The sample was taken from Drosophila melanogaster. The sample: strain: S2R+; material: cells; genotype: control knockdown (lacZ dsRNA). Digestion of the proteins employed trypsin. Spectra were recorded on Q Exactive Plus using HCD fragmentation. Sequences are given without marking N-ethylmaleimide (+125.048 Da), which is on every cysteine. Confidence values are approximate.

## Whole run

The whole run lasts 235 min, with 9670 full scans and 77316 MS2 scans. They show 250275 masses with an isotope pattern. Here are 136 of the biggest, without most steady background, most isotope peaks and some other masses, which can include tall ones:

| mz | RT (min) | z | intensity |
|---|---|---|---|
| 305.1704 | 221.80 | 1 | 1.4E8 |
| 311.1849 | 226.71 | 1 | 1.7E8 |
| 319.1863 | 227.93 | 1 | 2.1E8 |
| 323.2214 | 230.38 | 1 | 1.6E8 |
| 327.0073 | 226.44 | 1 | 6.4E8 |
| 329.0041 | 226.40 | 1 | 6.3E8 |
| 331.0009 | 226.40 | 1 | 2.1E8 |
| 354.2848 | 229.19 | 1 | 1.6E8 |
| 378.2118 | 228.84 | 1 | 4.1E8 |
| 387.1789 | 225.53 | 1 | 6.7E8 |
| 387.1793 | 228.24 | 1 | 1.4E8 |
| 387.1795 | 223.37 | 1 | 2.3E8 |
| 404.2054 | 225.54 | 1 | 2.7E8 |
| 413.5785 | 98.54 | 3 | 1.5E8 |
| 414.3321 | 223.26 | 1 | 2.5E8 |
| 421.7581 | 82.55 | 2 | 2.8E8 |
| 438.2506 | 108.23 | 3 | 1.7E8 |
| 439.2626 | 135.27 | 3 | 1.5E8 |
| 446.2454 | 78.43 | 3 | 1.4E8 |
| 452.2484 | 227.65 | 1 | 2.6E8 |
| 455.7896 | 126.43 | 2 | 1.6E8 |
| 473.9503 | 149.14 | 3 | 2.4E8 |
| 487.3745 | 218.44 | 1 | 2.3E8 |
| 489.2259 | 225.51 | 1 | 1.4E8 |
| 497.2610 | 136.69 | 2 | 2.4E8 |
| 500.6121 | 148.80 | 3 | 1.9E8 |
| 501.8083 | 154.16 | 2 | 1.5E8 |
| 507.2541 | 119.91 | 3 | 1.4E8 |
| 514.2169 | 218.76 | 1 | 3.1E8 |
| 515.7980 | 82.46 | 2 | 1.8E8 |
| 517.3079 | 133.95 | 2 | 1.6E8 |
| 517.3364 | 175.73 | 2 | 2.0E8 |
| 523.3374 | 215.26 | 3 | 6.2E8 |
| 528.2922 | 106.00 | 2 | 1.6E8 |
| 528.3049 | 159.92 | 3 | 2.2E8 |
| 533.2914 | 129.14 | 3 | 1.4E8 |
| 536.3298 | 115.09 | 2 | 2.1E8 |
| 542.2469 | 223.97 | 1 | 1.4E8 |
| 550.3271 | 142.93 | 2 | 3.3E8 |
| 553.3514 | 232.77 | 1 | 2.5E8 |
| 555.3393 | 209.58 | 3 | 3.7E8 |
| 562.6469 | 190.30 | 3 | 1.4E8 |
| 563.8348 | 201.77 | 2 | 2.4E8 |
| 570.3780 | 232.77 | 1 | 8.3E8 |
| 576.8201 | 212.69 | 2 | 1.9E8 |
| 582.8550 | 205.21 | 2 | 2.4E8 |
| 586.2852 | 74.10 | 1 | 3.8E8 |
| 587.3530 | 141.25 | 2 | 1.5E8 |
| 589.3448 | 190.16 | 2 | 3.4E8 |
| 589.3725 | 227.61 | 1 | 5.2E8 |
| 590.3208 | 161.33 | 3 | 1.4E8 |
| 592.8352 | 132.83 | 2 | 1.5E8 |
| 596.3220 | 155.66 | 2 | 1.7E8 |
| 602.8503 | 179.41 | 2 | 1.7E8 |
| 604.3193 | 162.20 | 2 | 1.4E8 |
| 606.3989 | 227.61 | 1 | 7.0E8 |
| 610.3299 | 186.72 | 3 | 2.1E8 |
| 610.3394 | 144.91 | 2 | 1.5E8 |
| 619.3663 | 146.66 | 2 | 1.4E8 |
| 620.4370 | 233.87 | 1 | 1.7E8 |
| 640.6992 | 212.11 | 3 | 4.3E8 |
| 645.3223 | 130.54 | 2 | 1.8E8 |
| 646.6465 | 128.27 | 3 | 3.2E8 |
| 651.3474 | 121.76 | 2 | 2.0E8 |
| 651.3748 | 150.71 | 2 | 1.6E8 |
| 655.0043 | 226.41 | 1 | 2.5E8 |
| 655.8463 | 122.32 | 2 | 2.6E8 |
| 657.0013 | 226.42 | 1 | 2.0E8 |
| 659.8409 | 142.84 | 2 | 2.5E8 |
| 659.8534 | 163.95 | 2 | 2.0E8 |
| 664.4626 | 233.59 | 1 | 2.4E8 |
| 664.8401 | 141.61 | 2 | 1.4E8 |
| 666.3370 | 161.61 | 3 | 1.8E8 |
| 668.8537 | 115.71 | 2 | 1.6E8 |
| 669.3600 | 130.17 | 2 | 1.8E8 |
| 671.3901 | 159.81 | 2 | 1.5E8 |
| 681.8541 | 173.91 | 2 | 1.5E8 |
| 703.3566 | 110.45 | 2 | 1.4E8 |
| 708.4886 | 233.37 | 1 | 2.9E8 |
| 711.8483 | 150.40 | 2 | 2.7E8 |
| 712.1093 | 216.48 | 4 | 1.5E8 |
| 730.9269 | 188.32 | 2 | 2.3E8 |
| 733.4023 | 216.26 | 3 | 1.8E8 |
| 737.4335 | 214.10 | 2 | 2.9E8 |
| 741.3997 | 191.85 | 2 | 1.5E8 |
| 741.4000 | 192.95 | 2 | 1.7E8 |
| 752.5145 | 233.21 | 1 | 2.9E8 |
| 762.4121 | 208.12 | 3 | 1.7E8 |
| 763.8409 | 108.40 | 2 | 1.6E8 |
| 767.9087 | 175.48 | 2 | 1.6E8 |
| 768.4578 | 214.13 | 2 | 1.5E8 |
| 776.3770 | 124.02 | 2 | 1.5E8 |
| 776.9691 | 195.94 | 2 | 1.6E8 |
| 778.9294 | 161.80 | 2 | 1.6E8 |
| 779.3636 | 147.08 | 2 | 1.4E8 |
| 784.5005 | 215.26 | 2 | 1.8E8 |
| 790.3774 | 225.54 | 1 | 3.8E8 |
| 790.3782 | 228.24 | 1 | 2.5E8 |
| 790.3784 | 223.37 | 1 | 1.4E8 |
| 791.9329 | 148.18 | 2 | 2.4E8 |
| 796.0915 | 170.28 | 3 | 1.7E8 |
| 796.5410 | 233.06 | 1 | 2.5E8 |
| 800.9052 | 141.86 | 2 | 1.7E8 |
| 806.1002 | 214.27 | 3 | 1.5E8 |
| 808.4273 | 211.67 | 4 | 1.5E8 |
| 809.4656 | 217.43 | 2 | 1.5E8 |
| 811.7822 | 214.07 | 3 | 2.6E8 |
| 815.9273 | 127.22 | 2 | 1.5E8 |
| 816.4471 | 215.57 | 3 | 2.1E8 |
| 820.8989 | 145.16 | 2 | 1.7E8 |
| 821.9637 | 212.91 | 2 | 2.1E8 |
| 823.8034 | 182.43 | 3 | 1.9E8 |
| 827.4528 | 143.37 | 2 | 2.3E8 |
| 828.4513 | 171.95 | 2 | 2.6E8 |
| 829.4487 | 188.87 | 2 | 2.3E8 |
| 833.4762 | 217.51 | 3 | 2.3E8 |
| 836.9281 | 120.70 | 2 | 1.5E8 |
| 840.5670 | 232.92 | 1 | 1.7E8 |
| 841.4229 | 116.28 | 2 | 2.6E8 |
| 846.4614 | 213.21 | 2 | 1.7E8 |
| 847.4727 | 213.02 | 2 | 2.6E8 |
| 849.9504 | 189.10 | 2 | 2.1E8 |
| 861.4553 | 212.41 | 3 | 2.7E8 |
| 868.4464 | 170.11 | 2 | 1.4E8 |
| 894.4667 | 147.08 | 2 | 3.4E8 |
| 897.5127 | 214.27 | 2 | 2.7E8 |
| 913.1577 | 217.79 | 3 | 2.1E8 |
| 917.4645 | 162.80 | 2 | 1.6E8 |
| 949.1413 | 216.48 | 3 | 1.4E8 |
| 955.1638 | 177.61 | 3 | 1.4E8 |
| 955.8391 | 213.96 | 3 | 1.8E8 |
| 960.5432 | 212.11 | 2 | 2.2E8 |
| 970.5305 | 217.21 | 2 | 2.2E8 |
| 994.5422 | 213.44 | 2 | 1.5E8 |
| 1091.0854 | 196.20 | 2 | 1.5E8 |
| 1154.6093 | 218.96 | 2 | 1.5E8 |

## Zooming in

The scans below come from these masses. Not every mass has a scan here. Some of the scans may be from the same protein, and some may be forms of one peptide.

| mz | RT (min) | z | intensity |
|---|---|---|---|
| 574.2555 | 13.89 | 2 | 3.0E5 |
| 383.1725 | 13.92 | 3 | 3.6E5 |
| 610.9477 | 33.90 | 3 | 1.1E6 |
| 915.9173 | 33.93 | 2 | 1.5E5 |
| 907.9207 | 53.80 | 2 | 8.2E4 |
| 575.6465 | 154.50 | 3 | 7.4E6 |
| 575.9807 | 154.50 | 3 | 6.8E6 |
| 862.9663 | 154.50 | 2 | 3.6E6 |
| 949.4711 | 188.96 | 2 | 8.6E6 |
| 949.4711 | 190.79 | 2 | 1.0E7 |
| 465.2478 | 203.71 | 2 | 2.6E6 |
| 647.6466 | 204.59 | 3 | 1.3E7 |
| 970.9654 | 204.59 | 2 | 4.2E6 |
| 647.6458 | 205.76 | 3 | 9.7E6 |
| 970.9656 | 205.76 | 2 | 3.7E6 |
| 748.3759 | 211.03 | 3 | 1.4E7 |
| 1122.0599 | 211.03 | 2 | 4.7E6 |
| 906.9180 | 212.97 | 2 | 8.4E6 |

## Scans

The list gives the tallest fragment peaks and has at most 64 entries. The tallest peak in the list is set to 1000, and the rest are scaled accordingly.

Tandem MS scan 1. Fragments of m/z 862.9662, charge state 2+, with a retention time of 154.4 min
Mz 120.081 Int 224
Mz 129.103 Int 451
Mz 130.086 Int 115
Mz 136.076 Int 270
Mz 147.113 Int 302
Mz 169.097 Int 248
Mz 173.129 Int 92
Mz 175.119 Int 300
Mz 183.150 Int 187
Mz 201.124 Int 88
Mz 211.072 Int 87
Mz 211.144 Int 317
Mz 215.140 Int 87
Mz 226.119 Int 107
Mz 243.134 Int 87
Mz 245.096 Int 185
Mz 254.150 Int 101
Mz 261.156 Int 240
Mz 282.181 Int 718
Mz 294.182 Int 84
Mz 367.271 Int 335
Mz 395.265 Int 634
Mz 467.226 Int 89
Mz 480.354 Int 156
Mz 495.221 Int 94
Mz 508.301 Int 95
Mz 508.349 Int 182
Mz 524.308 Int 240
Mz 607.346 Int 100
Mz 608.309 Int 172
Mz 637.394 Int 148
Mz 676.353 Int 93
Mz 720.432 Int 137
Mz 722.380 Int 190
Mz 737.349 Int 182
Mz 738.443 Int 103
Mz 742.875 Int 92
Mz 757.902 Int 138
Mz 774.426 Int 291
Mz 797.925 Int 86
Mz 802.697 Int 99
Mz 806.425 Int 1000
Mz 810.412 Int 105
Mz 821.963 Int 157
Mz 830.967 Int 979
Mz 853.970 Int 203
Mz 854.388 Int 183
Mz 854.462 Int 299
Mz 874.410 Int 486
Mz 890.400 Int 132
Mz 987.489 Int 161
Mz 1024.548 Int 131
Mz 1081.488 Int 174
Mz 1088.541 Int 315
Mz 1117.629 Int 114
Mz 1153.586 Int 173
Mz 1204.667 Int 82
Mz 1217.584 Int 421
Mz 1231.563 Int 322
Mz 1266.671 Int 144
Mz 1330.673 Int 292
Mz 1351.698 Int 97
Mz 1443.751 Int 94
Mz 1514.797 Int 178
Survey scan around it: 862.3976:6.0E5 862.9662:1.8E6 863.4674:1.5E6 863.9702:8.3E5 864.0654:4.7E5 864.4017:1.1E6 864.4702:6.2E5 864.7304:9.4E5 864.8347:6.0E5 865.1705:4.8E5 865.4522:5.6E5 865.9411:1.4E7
Best match: IPALLETIHESM(ox)LNK 99%
From: Bifunctional glutamate/proline--tRNA ligase (GluProRS, P28668)
Explained peaks: {"129.103": "y1-H2O", "130.086": "y1-NH3", "147.113": "y1", "169.097": "int(PA)", "183.150": "a2", "211.144": "b2", "215.140": "int(TI)", "243.134": "int(LE)", "261.156": "y2", "282.181": "b3", "367.271": "a4", "395.265": "b4", "467.226": "int(IHES)", "480.354": "a5", "508.349": "b5", "524.308": "int(PALLE)", "608.309": "y5", "637.394": "b6", "676.353": "b12++", "720.432": "b7-H2O", "722.380": "y12++", "737.349": "y6", "738.443": "b7", "757.902": "y13++", "774.426": "y14-CH4SO++", "806.425": "y14++", "810.412": "y7-CH4SO", "830.967": "precursor-CH4SO++", "853.970": "precursor-H2O++", "854.462": "precursor-NH3++", "874.410": "y7", "987.489": "y8", "1024.548": "y9-CH4SO", "1088.541": "y9", "1117.629": "b10", "1153.586": "y10-CH4SO", "1204.667": "b11", "1217.584": "y10", "1266.671": "y11-CH4SO", "1330.673": "y11", "1351.698": "b12", "1443.751": "y12", "1514.797": "y13"}

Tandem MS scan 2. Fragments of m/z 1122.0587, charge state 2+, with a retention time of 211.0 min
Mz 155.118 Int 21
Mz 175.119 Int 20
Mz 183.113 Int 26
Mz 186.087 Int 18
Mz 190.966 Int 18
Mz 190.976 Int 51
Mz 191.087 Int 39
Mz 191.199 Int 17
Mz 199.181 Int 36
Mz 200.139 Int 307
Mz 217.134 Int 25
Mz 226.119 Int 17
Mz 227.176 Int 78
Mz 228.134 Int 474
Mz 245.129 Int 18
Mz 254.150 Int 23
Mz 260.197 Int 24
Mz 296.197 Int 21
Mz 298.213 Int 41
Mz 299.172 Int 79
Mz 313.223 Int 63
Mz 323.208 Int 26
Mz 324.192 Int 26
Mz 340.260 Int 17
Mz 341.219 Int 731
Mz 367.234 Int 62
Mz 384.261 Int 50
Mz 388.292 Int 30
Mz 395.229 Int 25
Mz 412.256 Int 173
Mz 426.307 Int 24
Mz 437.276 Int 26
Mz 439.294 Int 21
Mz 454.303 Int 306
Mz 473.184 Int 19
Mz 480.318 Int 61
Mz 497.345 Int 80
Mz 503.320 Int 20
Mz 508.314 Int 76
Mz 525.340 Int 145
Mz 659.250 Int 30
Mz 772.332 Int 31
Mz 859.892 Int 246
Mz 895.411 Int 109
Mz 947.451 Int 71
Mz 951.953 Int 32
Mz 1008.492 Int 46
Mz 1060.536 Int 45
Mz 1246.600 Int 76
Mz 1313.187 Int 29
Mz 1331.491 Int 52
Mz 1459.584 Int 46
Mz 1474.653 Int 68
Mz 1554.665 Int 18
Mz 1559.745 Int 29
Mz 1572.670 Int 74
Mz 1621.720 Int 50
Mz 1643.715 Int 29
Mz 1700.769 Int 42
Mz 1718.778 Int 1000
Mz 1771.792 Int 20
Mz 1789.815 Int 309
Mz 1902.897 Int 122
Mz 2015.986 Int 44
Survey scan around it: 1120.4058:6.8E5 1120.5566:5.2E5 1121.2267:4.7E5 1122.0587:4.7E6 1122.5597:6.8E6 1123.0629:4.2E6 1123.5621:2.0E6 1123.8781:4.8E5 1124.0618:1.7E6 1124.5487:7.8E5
Best match: NILLAPFCGEISCEDKIK 99%
From: Bifunctional glutamate/proline--tRNA ligase (GluProRS, P28668)
Explained peaks: {"199.181": "int(IL-CO)", "200.139": "a2", "217.134": "int(PF-CO)", "227.176": "int(IL)", "228.134": "b2", "245.129": "int(PF)", "260.197": "y2", "298.213": "int(LLA)", "313.223": "a3", "323.208": "b3-H2O", "324.192": "b3-NH3", "340.260": "int(ILL)", "341.219": "b3", "388.292": "y3", "426.307": "a4", "437.276": "b4-NH3", "454.303": "b4", "473.184": "int(PFC)", "497.345": "a5", "503.320": "y4", "508.314": "b5-NH3", "525.340": "b5", "659.250": "int(PFCGE)", "772.332": "int(PFCGEI)", "859.892": "y13++", "895.411": "y14++", "947.451": "y7", "951.953": "y15++", "1008.492": "y16++", "1060.536": "y8", "1246.600": "y10", "1474.653": "y11", "1621.720": "y12", "1700.769": "y13-H2O", "1718.778": "y13", "1771.792": "y14-H2O", "1789.815": "y14", "1902.897": "y15", "2015.986": "y16"}

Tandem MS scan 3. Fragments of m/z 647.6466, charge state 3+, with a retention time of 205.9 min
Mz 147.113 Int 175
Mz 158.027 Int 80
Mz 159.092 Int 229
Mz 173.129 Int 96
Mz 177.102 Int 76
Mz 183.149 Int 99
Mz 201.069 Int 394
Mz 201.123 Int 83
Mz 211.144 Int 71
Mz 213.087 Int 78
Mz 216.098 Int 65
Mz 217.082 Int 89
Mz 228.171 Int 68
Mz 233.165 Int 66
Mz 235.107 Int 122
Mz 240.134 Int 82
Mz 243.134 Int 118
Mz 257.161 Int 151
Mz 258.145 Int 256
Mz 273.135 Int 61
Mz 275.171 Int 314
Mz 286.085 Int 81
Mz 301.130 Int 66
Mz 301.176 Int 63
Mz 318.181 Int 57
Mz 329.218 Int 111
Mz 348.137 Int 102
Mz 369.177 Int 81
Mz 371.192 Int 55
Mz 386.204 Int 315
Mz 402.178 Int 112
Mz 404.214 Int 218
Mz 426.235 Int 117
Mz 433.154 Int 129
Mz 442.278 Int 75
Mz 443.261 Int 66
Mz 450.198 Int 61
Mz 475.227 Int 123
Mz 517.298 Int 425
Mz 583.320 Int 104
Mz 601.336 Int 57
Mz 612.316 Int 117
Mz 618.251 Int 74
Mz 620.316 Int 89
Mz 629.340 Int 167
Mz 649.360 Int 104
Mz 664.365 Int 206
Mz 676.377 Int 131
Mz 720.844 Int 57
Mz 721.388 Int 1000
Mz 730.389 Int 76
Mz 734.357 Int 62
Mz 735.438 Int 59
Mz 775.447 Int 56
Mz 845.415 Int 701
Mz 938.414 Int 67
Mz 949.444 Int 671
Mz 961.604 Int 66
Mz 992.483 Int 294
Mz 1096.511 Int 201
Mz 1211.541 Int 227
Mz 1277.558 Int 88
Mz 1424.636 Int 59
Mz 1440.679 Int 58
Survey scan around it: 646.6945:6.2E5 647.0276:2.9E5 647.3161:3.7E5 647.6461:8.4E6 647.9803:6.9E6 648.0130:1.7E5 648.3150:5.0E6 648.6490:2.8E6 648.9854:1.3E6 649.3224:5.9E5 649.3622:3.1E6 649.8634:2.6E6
Best match: KVTNWTDFCGFLEQK 99%
From: Bifunctional glutamate/proline--tRNA ligase (GluProRS, P28668)
Explained peaks: {"147.113": "y1", "159.092": "immonium W", "173.129": "int(VT-CO)", "201.123": "int(VT)", "211.144": "b2-NH3", "216.098": "int(TN)", "217.082": "int(TD)", "228.171": "b2", "243.134": "int(LE)", "257.161": "y2-H2O", "258.145": "y2-NH3", "273.135": "int(NW-CO)", "275.171": "y2", "286.085": "int(CG)", "301.130": "int(NW)", "318.181": "int(GFL)", "329.218": "b3", "371.192": "int(LEQ)", "386.204": "y3-H2O", "402.178": "int(TNW)", "404.214": "y3", "426.235": "b4-NH3", "433.154": "int(FCG)", "443.261": "b4", "475.227": "y7++", "517.298": "y4", "612.316": "b5-NH3", "629.340": "b5", "664.365": "y5", "721.388": "y6", "730.389": "b6", "845.415": "b7", "949.444": "y7", "992.483": "b8", "1096.511": "y8", "1211.541": "y9", "1277.558": "b10", "1424.636": "b11"}

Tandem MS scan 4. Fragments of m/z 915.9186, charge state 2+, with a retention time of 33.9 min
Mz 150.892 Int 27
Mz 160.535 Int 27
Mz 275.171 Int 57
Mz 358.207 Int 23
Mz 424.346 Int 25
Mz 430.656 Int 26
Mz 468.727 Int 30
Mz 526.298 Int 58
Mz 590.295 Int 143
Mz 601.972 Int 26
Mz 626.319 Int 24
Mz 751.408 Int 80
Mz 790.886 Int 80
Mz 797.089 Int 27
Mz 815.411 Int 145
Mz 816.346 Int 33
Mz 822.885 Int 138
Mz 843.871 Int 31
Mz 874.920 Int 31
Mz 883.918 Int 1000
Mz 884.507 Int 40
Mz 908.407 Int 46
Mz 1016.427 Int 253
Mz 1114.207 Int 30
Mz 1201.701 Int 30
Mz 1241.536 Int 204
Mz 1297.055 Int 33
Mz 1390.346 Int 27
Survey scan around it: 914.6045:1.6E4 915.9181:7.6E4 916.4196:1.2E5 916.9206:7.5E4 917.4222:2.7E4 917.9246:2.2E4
Best match: ADSARGEEAEPGAPAM(ox)GAK 90%
From: Bifunctional glutamate/proline--tRNA ligase (GluProRS, P28668)
Explained peaks: {"275.171": "y3", "358.207": "y4-CH4SO", "526.298": "y6-CH4SO", "590.295": "y6", "751.408": "y9-CH4SO", "790.886": "y17-CH4SO++", "815.411": "y9", "816.346": "b8", "822.885": "y17++", "883.918": "precursor-CH4SO++", "1016.427": "b10", "1241.536": "b13"}

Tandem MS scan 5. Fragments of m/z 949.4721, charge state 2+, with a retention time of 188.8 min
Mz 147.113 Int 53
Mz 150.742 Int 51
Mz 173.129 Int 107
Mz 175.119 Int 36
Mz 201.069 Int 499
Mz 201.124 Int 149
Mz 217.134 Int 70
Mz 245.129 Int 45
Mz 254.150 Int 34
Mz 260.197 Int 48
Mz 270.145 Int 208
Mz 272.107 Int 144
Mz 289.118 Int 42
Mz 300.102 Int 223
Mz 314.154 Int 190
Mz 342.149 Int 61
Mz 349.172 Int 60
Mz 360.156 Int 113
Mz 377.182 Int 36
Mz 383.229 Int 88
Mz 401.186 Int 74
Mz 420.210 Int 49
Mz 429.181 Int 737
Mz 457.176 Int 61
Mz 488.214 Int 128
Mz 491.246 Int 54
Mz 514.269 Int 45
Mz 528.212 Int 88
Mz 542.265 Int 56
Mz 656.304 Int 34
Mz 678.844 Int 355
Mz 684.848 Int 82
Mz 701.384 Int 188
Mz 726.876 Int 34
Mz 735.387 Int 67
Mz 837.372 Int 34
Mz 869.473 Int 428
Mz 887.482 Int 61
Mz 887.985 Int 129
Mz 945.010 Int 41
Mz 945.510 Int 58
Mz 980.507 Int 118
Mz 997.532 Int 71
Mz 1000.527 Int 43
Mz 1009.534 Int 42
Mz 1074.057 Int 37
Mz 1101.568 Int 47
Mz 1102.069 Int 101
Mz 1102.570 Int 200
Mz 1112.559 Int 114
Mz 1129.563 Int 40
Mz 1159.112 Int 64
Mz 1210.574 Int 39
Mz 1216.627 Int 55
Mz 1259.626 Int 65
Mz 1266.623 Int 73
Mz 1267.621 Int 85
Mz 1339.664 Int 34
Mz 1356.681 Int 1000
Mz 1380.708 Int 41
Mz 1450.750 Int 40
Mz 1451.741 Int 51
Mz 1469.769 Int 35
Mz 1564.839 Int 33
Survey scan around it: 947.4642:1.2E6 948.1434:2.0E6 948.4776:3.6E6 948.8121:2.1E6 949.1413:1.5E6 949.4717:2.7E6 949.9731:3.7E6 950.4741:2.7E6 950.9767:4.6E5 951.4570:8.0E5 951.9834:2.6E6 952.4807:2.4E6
Best match: SLCIPFDQPAPIAASDK 99%
From: Bifunctional glutamate/proline--tRNA ligase (GluProRS, P28668)
Explained peaks: {"147.113": "y1", "173.129": "a2", "201.124": "b2", "217.134": "int(PF-CO)", "245.129": "int(PF)", "314.154": "int(LC-CO)", "342.149": "int(LC)", "349.172": "y3", "360.156": "int(PFD)", "401.186": "a3", "420.210": "y4", "429.181": "b3", "488.214": "int(PFDQ)", "491.246": "y5", "514.269": "a4", "542.265": "b4", "656.304": "int(PFDQPA)", "678.844": "y13++", "701.384": "y7", "726.876": "y14-NH3++", "735.387": "y14++", "869.473": "y9", "980.507": "y10-NH3", "997.532": "y10", "1112.559": "y11", "1259.626": "y12", "1339.664": "y13-NH3", "1356.681": "y13", "1451.741": "y14-H2O", "1469.769": "y14"}
Looks chimeric with: ACLDLGEQNPILAIHDQGAGGNGNVLK/3 at m/z 948.14, with y2 260.197, b2 300.102, b4 528.212, y12 1129.563, y13 1266.623, y15 1450.750

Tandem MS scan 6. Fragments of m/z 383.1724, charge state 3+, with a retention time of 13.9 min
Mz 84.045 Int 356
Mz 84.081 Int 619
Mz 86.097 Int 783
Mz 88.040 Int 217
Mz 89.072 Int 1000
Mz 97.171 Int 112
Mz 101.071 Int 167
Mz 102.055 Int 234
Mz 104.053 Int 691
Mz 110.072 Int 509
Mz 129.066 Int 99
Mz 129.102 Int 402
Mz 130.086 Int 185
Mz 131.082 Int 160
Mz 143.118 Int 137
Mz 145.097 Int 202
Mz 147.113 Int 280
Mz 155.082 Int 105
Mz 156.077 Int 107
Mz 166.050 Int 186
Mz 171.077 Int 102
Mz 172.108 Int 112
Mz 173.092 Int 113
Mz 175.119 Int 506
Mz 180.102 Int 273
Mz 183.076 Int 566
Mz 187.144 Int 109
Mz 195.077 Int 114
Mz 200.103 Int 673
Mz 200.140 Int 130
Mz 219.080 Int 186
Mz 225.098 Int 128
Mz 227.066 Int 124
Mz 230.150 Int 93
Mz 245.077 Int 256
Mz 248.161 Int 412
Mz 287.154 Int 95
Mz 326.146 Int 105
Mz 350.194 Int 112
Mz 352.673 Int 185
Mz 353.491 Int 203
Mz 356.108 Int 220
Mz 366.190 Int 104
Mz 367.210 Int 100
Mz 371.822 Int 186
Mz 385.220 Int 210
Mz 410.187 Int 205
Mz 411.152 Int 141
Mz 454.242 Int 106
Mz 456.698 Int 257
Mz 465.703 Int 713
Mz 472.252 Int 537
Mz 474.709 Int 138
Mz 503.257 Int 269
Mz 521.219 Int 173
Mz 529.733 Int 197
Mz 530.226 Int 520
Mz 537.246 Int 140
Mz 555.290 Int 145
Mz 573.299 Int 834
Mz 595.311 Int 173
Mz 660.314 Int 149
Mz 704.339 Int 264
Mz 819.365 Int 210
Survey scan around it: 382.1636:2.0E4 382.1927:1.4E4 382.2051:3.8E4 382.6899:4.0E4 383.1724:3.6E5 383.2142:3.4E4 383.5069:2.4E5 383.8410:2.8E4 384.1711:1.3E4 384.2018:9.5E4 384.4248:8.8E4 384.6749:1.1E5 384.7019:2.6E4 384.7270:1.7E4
Best match: AQEDMTSHTK 99%
From: Bifunctional glutamate/proline--tRNA ligase (GluProRS, P28668)
Explained peaks: {"84.045": "immonium E-H2O", "84.081": "immonium K-NH3", "88.040": "immonium D", "101.071": "immonium Q", "102.055": "immonium E", "104.053": "immonium M", "110.072": "immonium H", "129.102": "y1-H2O", "130.086": "y1-NH3", "147.113": "y1", "172.108": "a2", "183.076": "b2-NH3", "200.103": "b2", "225.098": "int(SH)", "227.066": "int(ED-H2O)", "230.150": "y2-H2O", "245.077": "int(ED)", "248.161": "y2", "287.154": "y5++", "326.146": "int(TSH)", "352.673": "y6++", "367.210": "y3-H2O", "385.220": "y3", "410.187": "y7++", "454.242": "y4-H2O", "465.703": "y8-H2O++", "472.252": "y4", "474.709": "y8++", "529.733": "y9-H2O++", "530.226": "y9-NH3++", "555.290": "y5-H2O", "573.299": "y5", "704.339": "y6", "819.365": "y7"}

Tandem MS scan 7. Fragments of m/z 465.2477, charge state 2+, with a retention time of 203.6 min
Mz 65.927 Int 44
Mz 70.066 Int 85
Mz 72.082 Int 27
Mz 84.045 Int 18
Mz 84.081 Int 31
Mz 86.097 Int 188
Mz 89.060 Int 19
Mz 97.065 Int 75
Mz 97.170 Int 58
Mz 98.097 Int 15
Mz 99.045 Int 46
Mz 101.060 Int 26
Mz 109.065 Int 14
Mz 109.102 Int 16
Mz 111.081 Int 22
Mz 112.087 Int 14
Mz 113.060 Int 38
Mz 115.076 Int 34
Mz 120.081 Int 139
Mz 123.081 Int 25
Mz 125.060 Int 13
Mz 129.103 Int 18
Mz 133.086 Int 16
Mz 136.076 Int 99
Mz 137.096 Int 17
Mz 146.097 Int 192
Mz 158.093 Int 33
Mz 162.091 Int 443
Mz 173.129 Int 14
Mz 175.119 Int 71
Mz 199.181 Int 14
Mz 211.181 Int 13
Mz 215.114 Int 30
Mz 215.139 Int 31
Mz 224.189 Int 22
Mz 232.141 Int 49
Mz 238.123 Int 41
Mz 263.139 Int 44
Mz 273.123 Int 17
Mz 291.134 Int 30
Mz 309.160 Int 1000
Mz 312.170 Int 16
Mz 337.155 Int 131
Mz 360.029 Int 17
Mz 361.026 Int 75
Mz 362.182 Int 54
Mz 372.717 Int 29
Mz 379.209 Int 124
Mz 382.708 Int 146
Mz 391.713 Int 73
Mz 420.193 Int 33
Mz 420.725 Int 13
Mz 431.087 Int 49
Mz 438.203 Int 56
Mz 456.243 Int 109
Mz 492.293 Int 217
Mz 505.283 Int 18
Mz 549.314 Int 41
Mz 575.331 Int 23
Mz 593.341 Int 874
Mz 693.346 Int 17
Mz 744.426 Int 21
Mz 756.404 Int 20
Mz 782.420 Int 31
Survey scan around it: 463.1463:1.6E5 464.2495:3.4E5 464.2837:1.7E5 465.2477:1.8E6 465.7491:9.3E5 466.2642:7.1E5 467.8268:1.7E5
Best match: (+26)-FYTLFGR 65%
From: Bifunctional glutamate/proline--tRNA ligase (GluProRS, P28668), if the peptide is right
Explained peaks: {"86.097": "immonium L/I", "112.087": "immonium R-NH3", "120.081": "immonium F", "136.076": "immonium Y", "146.097": "a1", "158.093": "y1-NH3", "175.119": "y1", "215.114": "y2-NH3", "215.139": "int(TL)", "232.141": "y2", "309.160": "a2", "337.155": "b2", "362.182": "y3-NH3", "379.209": "y3", "420.193": "b3-H2O", "438.203": "b3", "456.243": "precursor-H2O++", "492.293": "y4", "575.331": "y5-H2O", "593.341": "y5", "756.404": "y6"}

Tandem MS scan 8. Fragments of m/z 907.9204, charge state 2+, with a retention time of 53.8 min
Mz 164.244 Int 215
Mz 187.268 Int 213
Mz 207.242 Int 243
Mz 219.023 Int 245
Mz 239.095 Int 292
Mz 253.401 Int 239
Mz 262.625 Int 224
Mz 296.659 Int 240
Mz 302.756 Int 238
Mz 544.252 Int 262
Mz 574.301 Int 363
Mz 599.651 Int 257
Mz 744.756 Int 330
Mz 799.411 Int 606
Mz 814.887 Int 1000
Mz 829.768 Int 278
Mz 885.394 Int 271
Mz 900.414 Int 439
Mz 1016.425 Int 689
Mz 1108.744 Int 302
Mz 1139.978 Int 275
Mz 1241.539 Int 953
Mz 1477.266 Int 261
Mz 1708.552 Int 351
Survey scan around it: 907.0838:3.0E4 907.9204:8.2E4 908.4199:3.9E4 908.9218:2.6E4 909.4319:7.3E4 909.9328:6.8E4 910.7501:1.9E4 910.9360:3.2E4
Against scan 4, the neutral mass is about 16.00 Da lighter. The peaks in common include that scan's b10 and b13. Moved by the same mass, divided by the ion's charge: scan 4's y6 to 574.301, y9 to 799.411, y17++ to 814.887.
Best match: ADSARGEEAEPGAPAMGAK 60%
From: Bifunctional glutamate/proline--tRNA ligase (GluProRS, P28668), if the peptide is right
Explained peaks: {"574.301": "y6", "799.411": "y9", "814.887": "y17++", "1016.425": "b10", "1241.539": "b13"}

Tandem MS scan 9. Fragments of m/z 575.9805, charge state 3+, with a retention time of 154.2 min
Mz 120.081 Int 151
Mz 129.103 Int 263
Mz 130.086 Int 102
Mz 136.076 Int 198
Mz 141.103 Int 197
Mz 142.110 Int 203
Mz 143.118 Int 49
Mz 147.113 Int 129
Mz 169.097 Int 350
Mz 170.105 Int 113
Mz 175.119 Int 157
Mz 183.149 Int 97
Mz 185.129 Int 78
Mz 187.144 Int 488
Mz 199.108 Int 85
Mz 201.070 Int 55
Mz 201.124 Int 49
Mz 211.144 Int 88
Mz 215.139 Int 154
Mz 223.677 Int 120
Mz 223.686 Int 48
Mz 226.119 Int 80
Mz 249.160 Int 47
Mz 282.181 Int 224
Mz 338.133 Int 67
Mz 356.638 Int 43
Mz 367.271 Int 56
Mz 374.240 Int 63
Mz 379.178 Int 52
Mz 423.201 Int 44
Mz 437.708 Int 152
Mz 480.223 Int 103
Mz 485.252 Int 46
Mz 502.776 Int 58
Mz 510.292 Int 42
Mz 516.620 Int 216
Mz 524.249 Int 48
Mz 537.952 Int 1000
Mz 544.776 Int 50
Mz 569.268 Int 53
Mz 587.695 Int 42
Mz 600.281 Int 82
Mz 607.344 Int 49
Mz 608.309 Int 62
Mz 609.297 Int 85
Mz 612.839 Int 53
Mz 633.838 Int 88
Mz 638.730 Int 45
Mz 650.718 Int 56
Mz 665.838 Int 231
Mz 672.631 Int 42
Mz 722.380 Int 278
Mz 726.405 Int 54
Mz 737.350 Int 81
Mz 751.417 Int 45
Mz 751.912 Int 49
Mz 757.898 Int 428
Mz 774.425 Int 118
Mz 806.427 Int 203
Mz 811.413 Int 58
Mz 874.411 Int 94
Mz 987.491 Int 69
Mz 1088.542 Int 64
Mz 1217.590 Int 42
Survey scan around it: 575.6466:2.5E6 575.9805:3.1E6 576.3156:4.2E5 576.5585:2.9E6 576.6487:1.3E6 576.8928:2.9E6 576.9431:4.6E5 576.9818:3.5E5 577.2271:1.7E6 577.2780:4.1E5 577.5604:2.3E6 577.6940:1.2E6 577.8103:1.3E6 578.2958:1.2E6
Best match: IPALLETIHESM(ox)LNK via the M+1 peak 99%
From: Bifunctional glutamate/proline--tRNA ligase (GluProRS, P28668)
Explained peaks: {"129.103": "y1-H2O", "130.086": "y1-NH3", "147.113": "y1", "183.149": "a2", "211.144": "b2", "282.181": "b3", "374.240": "y3", "437.708": "y7++", "537.952": "y14+++", "544.776": "y9++", "608.309": "y5", "609.297": "y10++", "633.838": "y11-CH4SO++", "665.838": "y11++", "722.380": "y12++", "737.350": "y6", "757.898": "y13++", "774.425": "y14-CH4SO++", "806.427": "y14++", "874.411": "y7", "987.491": "y8", "1088.542": "y9", "1217.590": "y10"}

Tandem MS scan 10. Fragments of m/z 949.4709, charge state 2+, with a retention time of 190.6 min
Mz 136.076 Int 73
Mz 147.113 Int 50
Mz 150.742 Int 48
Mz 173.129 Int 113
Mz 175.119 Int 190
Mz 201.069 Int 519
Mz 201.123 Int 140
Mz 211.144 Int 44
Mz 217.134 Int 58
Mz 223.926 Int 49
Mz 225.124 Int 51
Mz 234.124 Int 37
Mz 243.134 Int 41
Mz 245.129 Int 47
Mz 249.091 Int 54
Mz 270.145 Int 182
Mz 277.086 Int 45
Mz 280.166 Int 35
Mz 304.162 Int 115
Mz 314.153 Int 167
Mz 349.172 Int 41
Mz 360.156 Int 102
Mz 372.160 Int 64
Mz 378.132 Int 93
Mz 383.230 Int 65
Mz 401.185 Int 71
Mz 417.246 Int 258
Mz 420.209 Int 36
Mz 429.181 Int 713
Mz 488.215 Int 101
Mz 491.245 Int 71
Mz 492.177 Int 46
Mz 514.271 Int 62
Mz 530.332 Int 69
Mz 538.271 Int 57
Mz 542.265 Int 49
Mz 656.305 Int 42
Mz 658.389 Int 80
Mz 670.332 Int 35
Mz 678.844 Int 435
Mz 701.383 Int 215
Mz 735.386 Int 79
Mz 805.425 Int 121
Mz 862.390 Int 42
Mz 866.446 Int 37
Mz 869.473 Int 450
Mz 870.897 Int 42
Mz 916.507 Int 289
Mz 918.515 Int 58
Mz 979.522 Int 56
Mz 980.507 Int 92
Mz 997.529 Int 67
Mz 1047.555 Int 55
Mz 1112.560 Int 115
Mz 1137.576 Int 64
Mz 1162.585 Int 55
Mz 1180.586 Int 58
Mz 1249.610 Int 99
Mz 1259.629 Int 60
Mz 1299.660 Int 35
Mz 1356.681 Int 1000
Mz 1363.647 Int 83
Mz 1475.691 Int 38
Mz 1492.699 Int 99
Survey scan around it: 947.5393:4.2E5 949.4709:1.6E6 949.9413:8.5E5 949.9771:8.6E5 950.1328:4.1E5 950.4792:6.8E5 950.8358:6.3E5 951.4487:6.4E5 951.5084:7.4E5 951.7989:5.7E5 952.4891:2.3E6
Same precursor as scan 5, but 2 min later. Recurring here: scan 5's y7, y9, y10, y11, y12, y13, y13++ and y14++.
Best match: SLCIPFDQPAPIAASDK 99%
From: Bifunctional glutamate/proline--tRNA ligase (GluProRS, P28668)
Explained peaks: {"147.113": "y1", "173.129": "a2", "201.123": "b2", "211.144": "int(IP)", "217.134": "int(PF-CO)", "245.129": "int(PF)", "349.172": "y3", "360.156": "int(PFD)", "401.185": "a3", "420.209": "y4", "429.181": "b3", "488.215": "int(PFDQ)", "491.245": "y5", "514.271": "a4", "542.265": "b4", "656.305": "int(PFDQPA)", "670.332": "y13-NH3++", "678.844": "y13++", "701.383": "y7", "735.386": "y14++", "869.473": "y9", "979.522": "y10-H2O", "980.507": "y10-NH3", "997.529": "y10", "1112.560": "y11", "1259.629": "y12", "1356.681": "y13"}

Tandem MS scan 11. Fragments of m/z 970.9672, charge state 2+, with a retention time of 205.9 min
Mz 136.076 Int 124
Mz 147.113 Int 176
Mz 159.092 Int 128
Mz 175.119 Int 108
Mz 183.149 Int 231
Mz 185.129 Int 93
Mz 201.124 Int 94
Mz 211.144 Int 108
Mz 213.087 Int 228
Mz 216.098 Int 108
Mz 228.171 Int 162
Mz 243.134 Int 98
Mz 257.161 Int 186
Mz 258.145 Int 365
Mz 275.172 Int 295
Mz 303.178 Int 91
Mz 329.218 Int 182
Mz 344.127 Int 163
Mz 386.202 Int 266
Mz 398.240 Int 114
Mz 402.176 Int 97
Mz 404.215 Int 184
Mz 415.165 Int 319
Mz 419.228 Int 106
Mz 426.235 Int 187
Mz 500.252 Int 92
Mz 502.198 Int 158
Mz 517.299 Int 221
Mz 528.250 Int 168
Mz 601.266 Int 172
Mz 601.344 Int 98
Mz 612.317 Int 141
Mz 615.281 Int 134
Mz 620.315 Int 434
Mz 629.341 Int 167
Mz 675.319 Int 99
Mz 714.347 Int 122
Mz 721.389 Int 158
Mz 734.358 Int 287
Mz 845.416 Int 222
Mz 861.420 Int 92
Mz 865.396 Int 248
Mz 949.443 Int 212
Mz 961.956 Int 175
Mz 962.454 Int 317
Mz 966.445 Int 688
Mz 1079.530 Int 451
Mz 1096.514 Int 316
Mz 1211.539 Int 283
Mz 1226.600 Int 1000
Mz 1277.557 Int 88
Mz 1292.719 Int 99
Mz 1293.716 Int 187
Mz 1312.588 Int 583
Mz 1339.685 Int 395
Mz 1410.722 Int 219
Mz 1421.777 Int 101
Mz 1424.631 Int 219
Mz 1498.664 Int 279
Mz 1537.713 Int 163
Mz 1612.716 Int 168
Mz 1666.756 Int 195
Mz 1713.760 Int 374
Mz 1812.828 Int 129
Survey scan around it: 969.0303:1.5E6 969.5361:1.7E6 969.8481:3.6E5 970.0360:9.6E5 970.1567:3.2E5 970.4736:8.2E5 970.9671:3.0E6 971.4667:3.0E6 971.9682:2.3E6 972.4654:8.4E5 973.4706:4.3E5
The same neutral mass as scan 3, at another charge and at about the same time. Recurring here: scan 3's y1, y2, y3, y4, y6, y7, y8 and y9.
Best match: KVTNWTDFCGFLEQK 99%
From: Bifunctional glutamate/proline--tRNA ligase (GluProRS, P28668)
Explained peaks: {"147.113": "y1", "159.092": "immonium W", "201.124": "int(VT)", "211.144": "b2-NH3", "216.098": "int(TN)", "228.171": "b2", "243.134": "int(LE)", "257.161": "y2-H2O", "258.145": "y2-NH3", "275.172": "y2", "329.218": "b3", "386.202": "y3-H2O", "402.176": "int(TNW)", "404.215": "y3", "426.235": "b4-NH3", "517.299": "y4", "601.344": "a5", "612.317": "b5-NH3", "629.341": "b5", "721.389": "y6", "845.416": "b7", "949.443": "y7", "961.956": "precursor-H2O++", "962.454": "precursor-NH3++", "1096.514": "y8", "1211.539": "y9", "1277.557": "b10", "1312.588": "y10", "1424.631": "b11", "1498.664": "y11", "1537.713": "b12", "1612.716": "y12", "1666.756": "b13", "1713.760": "y13", "1812.828": "y14"}

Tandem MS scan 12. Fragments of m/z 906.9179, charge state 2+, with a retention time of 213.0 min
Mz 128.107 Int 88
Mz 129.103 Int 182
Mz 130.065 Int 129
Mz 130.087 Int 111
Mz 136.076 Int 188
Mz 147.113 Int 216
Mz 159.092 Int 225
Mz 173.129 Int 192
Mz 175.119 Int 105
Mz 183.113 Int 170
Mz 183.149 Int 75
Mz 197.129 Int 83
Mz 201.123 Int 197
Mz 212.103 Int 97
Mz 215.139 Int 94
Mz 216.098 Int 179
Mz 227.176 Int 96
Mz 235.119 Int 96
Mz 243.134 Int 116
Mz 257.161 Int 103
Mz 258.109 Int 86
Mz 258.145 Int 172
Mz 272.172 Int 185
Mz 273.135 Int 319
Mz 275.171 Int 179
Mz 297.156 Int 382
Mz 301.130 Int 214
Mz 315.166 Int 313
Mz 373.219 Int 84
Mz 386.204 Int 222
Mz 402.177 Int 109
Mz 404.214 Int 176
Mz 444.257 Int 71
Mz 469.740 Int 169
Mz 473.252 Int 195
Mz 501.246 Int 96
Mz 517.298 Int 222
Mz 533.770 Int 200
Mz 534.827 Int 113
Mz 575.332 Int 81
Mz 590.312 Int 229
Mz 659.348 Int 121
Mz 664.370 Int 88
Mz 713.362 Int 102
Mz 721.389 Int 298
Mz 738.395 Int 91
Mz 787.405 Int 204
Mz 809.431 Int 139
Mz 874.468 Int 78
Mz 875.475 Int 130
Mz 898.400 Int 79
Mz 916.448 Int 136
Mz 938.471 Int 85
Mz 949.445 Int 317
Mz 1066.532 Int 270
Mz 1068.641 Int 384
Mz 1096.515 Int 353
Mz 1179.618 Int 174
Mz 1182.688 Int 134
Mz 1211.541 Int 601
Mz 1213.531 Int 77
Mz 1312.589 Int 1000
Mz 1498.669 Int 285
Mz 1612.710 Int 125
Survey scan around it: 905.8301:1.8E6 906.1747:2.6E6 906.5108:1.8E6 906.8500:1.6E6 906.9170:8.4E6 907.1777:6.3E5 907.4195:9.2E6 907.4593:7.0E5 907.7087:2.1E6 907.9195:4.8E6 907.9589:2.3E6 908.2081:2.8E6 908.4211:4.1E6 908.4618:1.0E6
Compared with scan 3, this peptide measures about 128.10 Da lighter. The peaks in common include scan 3's y2, y3, y4, y5, y6, y7, y8 and y9. Shifted by that mass: scan 3's b3 to 201.123 (b2 here), b4 to 315.166 (b3 here), b5 to 501.246 (b4 here).
Best match: VTNWTDFCGFLEQK 99%
From: Bifunctional glutamate/proline--tRNA ligase (GluProRS, P28668)
Explained peaks: {"129.103": "y1-H2O", "130.087": "y1-NH3", "147.113": "y1", "159.092": "immonium W", "173.129": "a2", "183.113": "b2-H2O", "201.123": "b2", "215.139": "int(LE-CO)", "216.098": "int(TN)", "243.134": "int(LE)", "257.161": "y2-H2O", "258.109": "int(EQ)", "258.145": "y2-NH3", "273.135": "int(NW-CO)", "275.171": "y2", "297.156": "b3-H2O", "301.130": "int(NW)", "315.166": "b3", "386.204": "y3-H2O", "402.177": "int(TNW)", "404.214": "y3", "473.252": "a4", "501.246": "b4", "517.298": "y4", "664.370": "y5", "721.389": "y6", "898.400": "precursor-NH3++", "949.445": "y7", "1096.515": "y8", "1211.541": "y9", "1312.589": "y10", "1498.669": "y11", "1612.710": "y12"}

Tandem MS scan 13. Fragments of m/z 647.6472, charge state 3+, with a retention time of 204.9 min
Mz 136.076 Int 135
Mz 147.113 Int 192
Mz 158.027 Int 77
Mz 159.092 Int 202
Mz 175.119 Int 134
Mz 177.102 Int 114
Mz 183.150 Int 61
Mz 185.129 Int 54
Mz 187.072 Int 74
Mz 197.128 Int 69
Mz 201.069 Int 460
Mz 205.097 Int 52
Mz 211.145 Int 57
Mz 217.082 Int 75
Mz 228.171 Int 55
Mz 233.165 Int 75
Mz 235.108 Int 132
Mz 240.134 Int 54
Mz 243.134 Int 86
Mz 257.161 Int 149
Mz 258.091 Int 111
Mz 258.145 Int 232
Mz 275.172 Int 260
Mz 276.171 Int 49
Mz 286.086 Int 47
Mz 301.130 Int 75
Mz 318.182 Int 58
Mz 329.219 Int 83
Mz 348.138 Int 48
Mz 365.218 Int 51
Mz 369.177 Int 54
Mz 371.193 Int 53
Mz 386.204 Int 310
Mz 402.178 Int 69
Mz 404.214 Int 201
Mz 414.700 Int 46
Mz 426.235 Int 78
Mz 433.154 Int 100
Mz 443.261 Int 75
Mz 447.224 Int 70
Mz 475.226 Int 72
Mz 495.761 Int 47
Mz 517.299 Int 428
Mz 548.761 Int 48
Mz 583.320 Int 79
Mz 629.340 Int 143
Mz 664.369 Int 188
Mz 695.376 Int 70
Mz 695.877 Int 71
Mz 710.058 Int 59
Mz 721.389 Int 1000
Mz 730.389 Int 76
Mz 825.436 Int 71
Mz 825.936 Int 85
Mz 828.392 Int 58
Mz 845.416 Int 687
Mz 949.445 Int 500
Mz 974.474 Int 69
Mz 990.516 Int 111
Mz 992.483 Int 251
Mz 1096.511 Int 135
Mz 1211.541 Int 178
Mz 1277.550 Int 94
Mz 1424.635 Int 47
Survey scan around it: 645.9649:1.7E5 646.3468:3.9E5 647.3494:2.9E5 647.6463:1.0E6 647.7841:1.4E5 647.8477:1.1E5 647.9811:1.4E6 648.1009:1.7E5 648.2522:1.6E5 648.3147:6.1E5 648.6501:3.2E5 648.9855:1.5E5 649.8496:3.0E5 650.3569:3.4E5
Same neutral mass as scan 11, at another charge. The peaks in common include scan 11's y1, y2, y3, y4, y6, y7, y8 and y9.
Best match: KVTNWTDFCGFLEQK 99%
From: Bifunctional glutamate/proline--tRNA ligase (GluProRS, P28668)
Explained peaks: {"147.113": "y1", "159.092": "immonium W", "177.102": "int(GF-CO)", "205.097": "int(GF)", "211.145": "b2-NH3", "217.082": "int(TD)", "228.171": "b2", "243.134": "int(LE)", "257.161": "y2-H2O", "258.091": "int(CG-CO)", "258.145": "y2-NH3", "275.172": "y2", "286.086": "int(CG)", "301.130": "int(NW)", "318.182": "int(GFL)", "329.219": "b3", "371.193": "int(LEQ)", "386.204": "y3-H2O", "402.178": "int(TNW)", "404.214": "y3", "414.700": "b7-NH3++", "426.235": "b4-NH3", "433.154": "int(FCG)", "443.261": "b4", "447.224": "int(GFLE)", "475.226": "y7++", "517.299": "y4", "548.761": "y8++", "629.340": "b5", "664.369": "y5", "721.389": "y6", "730.389": "b6", "828.392": "b7-NH3", "845.416": "b7", "949.445": "y7", "974.474": "b8-H2O", "992.483": "b8", "1096.511": "y8", "1211.541": "y9", "1424.635": "b11"}

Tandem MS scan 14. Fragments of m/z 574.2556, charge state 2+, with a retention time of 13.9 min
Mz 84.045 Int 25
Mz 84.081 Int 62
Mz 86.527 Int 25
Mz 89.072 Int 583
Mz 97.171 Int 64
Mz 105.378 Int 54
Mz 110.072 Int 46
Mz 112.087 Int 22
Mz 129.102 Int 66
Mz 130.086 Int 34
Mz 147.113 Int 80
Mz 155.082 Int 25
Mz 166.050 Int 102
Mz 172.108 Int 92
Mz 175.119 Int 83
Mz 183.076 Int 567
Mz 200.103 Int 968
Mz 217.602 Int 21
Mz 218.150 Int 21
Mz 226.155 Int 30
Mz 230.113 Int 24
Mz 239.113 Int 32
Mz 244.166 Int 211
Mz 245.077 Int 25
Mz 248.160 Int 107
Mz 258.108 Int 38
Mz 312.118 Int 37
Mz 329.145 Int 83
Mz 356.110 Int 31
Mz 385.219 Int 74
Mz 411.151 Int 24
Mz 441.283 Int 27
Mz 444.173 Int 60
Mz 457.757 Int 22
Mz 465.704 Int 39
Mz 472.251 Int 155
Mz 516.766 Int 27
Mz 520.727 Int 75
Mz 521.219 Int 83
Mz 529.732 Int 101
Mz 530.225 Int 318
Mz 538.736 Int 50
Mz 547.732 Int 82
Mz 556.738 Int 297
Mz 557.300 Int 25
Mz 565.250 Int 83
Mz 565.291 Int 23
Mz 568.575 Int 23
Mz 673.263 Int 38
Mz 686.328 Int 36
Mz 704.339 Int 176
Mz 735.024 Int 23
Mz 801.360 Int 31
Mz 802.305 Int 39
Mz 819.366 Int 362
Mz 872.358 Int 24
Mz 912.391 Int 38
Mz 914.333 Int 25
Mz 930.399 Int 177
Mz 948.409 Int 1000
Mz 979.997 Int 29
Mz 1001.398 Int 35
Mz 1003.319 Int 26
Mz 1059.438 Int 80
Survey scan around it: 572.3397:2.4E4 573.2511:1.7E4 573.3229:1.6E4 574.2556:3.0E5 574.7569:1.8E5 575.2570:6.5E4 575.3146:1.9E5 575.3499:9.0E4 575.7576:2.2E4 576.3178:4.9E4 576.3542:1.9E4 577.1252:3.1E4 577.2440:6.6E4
Same neutral mass as scan 6, in a different charge state and at about the same time. Shared peaks include that scan's b2, y1, y2, y3, y4, y6 and y7.
Best match: AQEDMTSHTK 99%
From: Bifunctional glutamate/proline--tRNA ligase (GluProRS, P28668)
Explained peaks: {"84.045": "immonium E-H2O", "84.081": "immonium K-NH3", "110.072": "immonium H", "129.102": "y1-H2O", "130.086": "y1-NH3", "147.113": "y1", "172.108": "a2", "183.076": "b2-NH3", "200.103": "b2", "230.113": "int(QE-CO)", "239.113": "int(HT)", "245.077": "int(ED)", "248.160": "y2", "258.108": "int(QE)", "312.118": "b3-NH3", "329.145": "b3", "385.219": "y3", "444.173": "b4", "465.704": "y8-H2O++", "472.251": "y4", "529.732": "y9-H2O++", "530.225": "y9-NH3++", "538.736": "y9++", "565.250": "precursor-H2O++", "686.328": "y6-H2O", "704.339": "y6", "801.360": "y7-H2O", "819.366": "y7", "930.399": "y8-H2O", "948.409": "y8", "1001.398": "b9", "1059.438": "y9-NH3"}

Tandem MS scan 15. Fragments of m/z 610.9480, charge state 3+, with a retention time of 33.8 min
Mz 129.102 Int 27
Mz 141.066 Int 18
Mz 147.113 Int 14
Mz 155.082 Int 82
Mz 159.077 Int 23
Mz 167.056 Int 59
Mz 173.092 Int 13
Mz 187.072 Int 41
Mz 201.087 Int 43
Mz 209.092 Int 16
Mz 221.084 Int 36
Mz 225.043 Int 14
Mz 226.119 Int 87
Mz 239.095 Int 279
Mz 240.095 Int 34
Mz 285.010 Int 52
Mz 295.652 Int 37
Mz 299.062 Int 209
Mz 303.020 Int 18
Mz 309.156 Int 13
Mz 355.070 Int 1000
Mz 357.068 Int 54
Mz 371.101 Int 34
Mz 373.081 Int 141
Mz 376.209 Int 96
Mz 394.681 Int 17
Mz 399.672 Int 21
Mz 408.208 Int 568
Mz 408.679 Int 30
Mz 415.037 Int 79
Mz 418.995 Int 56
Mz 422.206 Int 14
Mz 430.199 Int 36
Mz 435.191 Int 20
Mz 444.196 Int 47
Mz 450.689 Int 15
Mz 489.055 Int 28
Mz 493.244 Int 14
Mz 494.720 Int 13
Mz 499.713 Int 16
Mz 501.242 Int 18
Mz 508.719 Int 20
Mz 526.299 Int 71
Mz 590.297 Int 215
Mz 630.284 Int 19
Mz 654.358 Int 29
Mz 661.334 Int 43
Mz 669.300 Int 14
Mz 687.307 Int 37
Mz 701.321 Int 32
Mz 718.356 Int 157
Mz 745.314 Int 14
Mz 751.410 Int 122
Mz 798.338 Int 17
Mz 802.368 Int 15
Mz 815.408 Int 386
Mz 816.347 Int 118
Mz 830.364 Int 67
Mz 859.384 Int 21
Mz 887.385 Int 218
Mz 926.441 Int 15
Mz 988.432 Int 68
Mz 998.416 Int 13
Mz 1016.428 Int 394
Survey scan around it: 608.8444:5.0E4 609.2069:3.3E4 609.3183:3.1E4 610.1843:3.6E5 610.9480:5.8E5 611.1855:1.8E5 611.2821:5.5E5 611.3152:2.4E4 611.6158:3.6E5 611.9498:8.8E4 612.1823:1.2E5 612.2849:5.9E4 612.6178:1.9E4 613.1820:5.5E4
Same neutral mass as scan 4, in a different charge state and at about the same time. The peaks in common include that scan's b8, b10, y6 and y9.
Best match: ADSARGEEAEPGAPAM(ox)GAK 99%
From: Bifunctional glutamate/proline--tRNA ligase (GluProRS, P28668)
Explained peaks: {"129.102": "y1-H2O", "147.113": "y1", "155.082": "int(PG)", "159.077": "a2", "173.092": "int(EA-CO)", "187.072": "b2", "201.087": "int(EA)", "226.119": "int(PGA)", "295.652": "y6++", "376.209": "y9-CH4SO++", "399.672": "b8-H2O++", "408.208": "y9++", "408.679": "b8++", "422.206": "y4", "435.191": "b9-H2O++", "444.196": "b9++", "493.244": "y5", "499.713": "b10-H2O++", "501.242": "b5", "508.719": "b10++", "526.299": "y6-CH4SO", "590.297": "y6", "654.358": "y8-CH4SO", "661.334": "y7", "669.300": "b7-H2O", "687.307": "b7", "718.356": "y8", "751.410": "y9-CH4SO", "798.338": "b8-H2O", "815.408": "y9", "816.347": "b8", "887.385": "b9", "926.441": "y10-H2O", "988.432": "a10", "998.416": "b10-H2O", "1016.428": "b10"}

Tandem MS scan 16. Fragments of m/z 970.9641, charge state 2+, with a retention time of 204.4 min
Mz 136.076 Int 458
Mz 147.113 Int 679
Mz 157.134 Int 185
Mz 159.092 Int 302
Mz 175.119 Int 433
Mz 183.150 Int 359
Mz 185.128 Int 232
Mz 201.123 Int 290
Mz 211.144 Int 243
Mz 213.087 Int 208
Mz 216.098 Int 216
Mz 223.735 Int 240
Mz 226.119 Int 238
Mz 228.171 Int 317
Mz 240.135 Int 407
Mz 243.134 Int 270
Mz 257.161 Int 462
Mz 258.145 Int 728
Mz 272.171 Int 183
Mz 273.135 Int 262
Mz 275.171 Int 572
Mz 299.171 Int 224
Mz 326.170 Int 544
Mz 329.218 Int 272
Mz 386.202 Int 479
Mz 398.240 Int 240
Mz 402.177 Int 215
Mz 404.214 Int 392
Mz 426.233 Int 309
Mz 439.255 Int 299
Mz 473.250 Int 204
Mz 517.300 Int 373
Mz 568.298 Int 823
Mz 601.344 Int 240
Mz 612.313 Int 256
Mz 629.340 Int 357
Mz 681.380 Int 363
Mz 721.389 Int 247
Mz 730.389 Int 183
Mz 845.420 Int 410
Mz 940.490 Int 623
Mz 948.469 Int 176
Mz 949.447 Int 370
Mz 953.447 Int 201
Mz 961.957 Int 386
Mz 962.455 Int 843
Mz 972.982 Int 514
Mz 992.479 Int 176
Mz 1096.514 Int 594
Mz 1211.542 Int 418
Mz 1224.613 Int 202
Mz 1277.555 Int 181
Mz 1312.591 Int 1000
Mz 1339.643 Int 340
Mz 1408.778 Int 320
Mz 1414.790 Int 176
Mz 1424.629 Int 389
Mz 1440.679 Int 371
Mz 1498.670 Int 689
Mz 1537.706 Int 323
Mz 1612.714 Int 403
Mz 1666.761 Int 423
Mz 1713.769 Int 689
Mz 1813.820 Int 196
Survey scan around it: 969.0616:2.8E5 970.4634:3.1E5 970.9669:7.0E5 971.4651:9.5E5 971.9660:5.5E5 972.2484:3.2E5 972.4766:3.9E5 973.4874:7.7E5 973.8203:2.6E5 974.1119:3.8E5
Same neutral mass as scan 3, in a different charge state. Shared peaks include that scan's y1, y2, y3, y4, y6, y7, y8 and y9.
Best match: KVTNWTDFCGFLEQK 99%
From: Bifunctional glutamate/proline--tRNA ligase (GluProRS, P28668)
Explained peaks: {"147.113": "y1", "159.092": "immonium W", "201.123": "int(VT)", "211.144": "b2-NH3", "216.098": "int(TN)", "228.171": "b2", "243.134": "int(LE)", "257.161": "y2-H2O", "258.145": "y2-NH3", "275.171": "y2", "329.218": "b3", "386.202": "y3-H2O", "402.177": "int(TNW)", "404.214": "y3", "426.233": "b4-NH3", "517.300": "y4", "601.344": "a5", "612.313": "b5-NH3", "629.340": "b5", "721.389": "y6", "730.389": "b6", "845.420": "b7", "949.447": "y7", "961.957": "precursor-H2O++", "962.455": "precursor-NH3++", "992.479": "b8", "1096.514": "y8", "1211.542": "y9", "1277.555": "b10", "1312.591": "y10", "1424.629": "b11", "1498.670": "y11", "1537.706": "b12", "1612.714": "y12", "1666.761": "b13", "1713.769": "y13"}

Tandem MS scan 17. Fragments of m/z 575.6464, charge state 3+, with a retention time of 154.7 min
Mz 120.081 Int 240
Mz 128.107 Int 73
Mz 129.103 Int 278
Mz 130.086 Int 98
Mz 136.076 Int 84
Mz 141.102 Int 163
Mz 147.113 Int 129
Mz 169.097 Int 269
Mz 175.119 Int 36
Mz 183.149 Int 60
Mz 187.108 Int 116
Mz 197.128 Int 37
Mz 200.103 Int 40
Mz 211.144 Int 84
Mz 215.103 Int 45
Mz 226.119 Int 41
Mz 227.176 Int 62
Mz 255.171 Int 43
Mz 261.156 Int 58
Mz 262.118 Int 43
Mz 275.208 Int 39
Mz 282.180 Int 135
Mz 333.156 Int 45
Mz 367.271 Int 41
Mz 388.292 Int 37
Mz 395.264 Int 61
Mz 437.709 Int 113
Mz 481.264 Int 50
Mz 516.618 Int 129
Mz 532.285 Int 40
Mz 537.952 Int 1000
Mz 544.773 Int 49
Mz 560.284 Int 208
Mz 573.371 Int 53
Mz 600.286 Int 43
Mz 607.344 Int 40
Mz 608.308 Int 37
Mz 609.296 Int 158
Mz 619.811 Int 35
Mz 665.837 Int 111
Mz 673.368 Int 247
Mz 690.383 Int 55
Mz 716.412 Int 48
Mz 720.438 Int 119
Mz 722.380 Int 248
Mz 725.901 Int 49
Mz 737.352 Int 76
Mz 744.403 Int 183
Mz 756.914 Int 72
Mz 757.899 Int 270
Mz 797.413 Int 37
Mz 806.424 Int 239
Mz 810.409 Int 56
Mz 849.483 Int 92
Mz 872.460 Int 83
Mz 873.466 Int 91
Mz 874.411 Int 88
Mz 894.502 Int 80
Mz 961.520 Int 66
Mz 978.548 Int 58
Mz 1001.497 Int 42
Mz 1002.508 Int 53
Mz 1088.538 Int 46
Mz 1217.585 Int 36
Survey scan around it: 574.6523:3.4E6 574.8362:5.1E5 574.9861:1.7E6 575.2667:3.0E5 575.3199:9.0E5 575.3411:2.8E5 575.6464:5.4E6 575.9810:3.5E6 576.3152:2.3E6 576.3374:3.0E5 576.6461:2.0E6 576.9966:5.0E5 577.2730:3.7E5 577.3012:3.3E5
The same neutral mass as scan 1, at another charge and at about the same time. Recurring here: that scan's y5, y6, y7, y9, y10, y12++, y13++ and y14++.
Best match: IPALLETIHESM(ox)LNK 99%
From: Bifunctional glutamate/proline--tRNA ligase (GluProRS, P28668)
Explained peaks: {"129.103": "y1-H2O", "130.086": "y1-NH3", "147.113": "y1", "183.149": "a2", "211.144": "b2", "261.156": "y2", "282.180": "b3", "367.271": "a4", "395.264": "b4", "437.709": "y7++", "537.952": "y14+++", "544.773": "y9++", "600.286": "y10-H2O++", "608.308": "y5", "609.296": "y10++", "665.837": "y11++", "690.383": "y12-CH4SO++", "722.380": "y12++", "725.901": "y13-CH4SO++", "737.352": "y6", "757.899": "y13++", "797.413": "y14-H2O++", "806.424": "y14++", "810.409": "y7-CH4SO", "874.411": "y7", "1088.538": "y9", "1217.585": "y10"}

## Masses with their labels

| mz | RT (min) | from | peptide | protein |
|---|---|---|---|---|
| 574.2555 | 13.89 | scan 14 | AQEDMTSHTK | GluProRS |
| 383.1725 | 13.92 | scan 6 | AQEDMTSHTK | GluProRS |
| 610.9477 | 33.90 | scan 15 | ADSARGEEAEPGAPAM(ox)GAK | GluProRS |
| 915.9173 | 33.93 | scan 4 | ADSARGEEAEPGAPAM(ox)GAK | GluProRS |
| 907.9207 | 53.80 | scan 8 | ADSARGEEAEPGAPAMGAK (uncertain) | GluProRS, if the peptide is right |
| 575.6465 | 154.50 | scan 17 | IPALLETIHESM(ox)LNK | GluProRS |
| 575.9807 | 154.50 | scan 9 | IPALLETIHESM(ox)LNK via the M+1 peak | GluProRS |
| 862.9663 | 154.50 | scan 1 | IPALLETIHESM(ox)LNK | GluProRS |
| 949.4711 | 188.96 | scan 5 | SLCIPFDQPAPIAASDK | GluProRS |
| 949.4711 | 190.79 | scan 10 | SLCIPFDQPAPIAASDK | GluProRS |
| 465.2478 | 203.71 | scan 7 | (+26)-FYTLFGR (uncertain) | GluProRS, if the peptide is right |
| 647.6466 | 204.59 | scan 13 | KVTNWTDFCGFLEQK | GluProRS |
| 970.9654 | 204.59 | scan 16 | KVTNWTDFCGFLEQK | GluProRS |
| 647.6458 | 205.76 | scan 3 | KVTNWTDFCGFLEQK | GluProRS |
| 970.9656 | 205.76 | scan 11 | KVTNWTDFCGFLEQK | GluProRS |
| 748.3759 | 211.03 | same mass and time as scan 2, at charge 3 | NILLAPFCGEISCEDKIK | GluProRS |
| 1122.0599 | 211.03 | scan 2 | NILLAPFCGEISCEDKIK | GluProRS |
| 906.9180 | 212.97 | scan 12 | VTNWTDFCGFLEQK | GluProRS |

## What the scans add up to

- Scans 1, 2, 3, 4, 5, 6, 9, 10, 11, 12, 13, 14, 15, 16 and 17: 7 peptides of Bifunctional glutamate/proline--tRNA ligase (GluProRS, P28668). These scans cover residues 1601-1694 of its 1714 residues. Scans 7 and 8 may belong here too.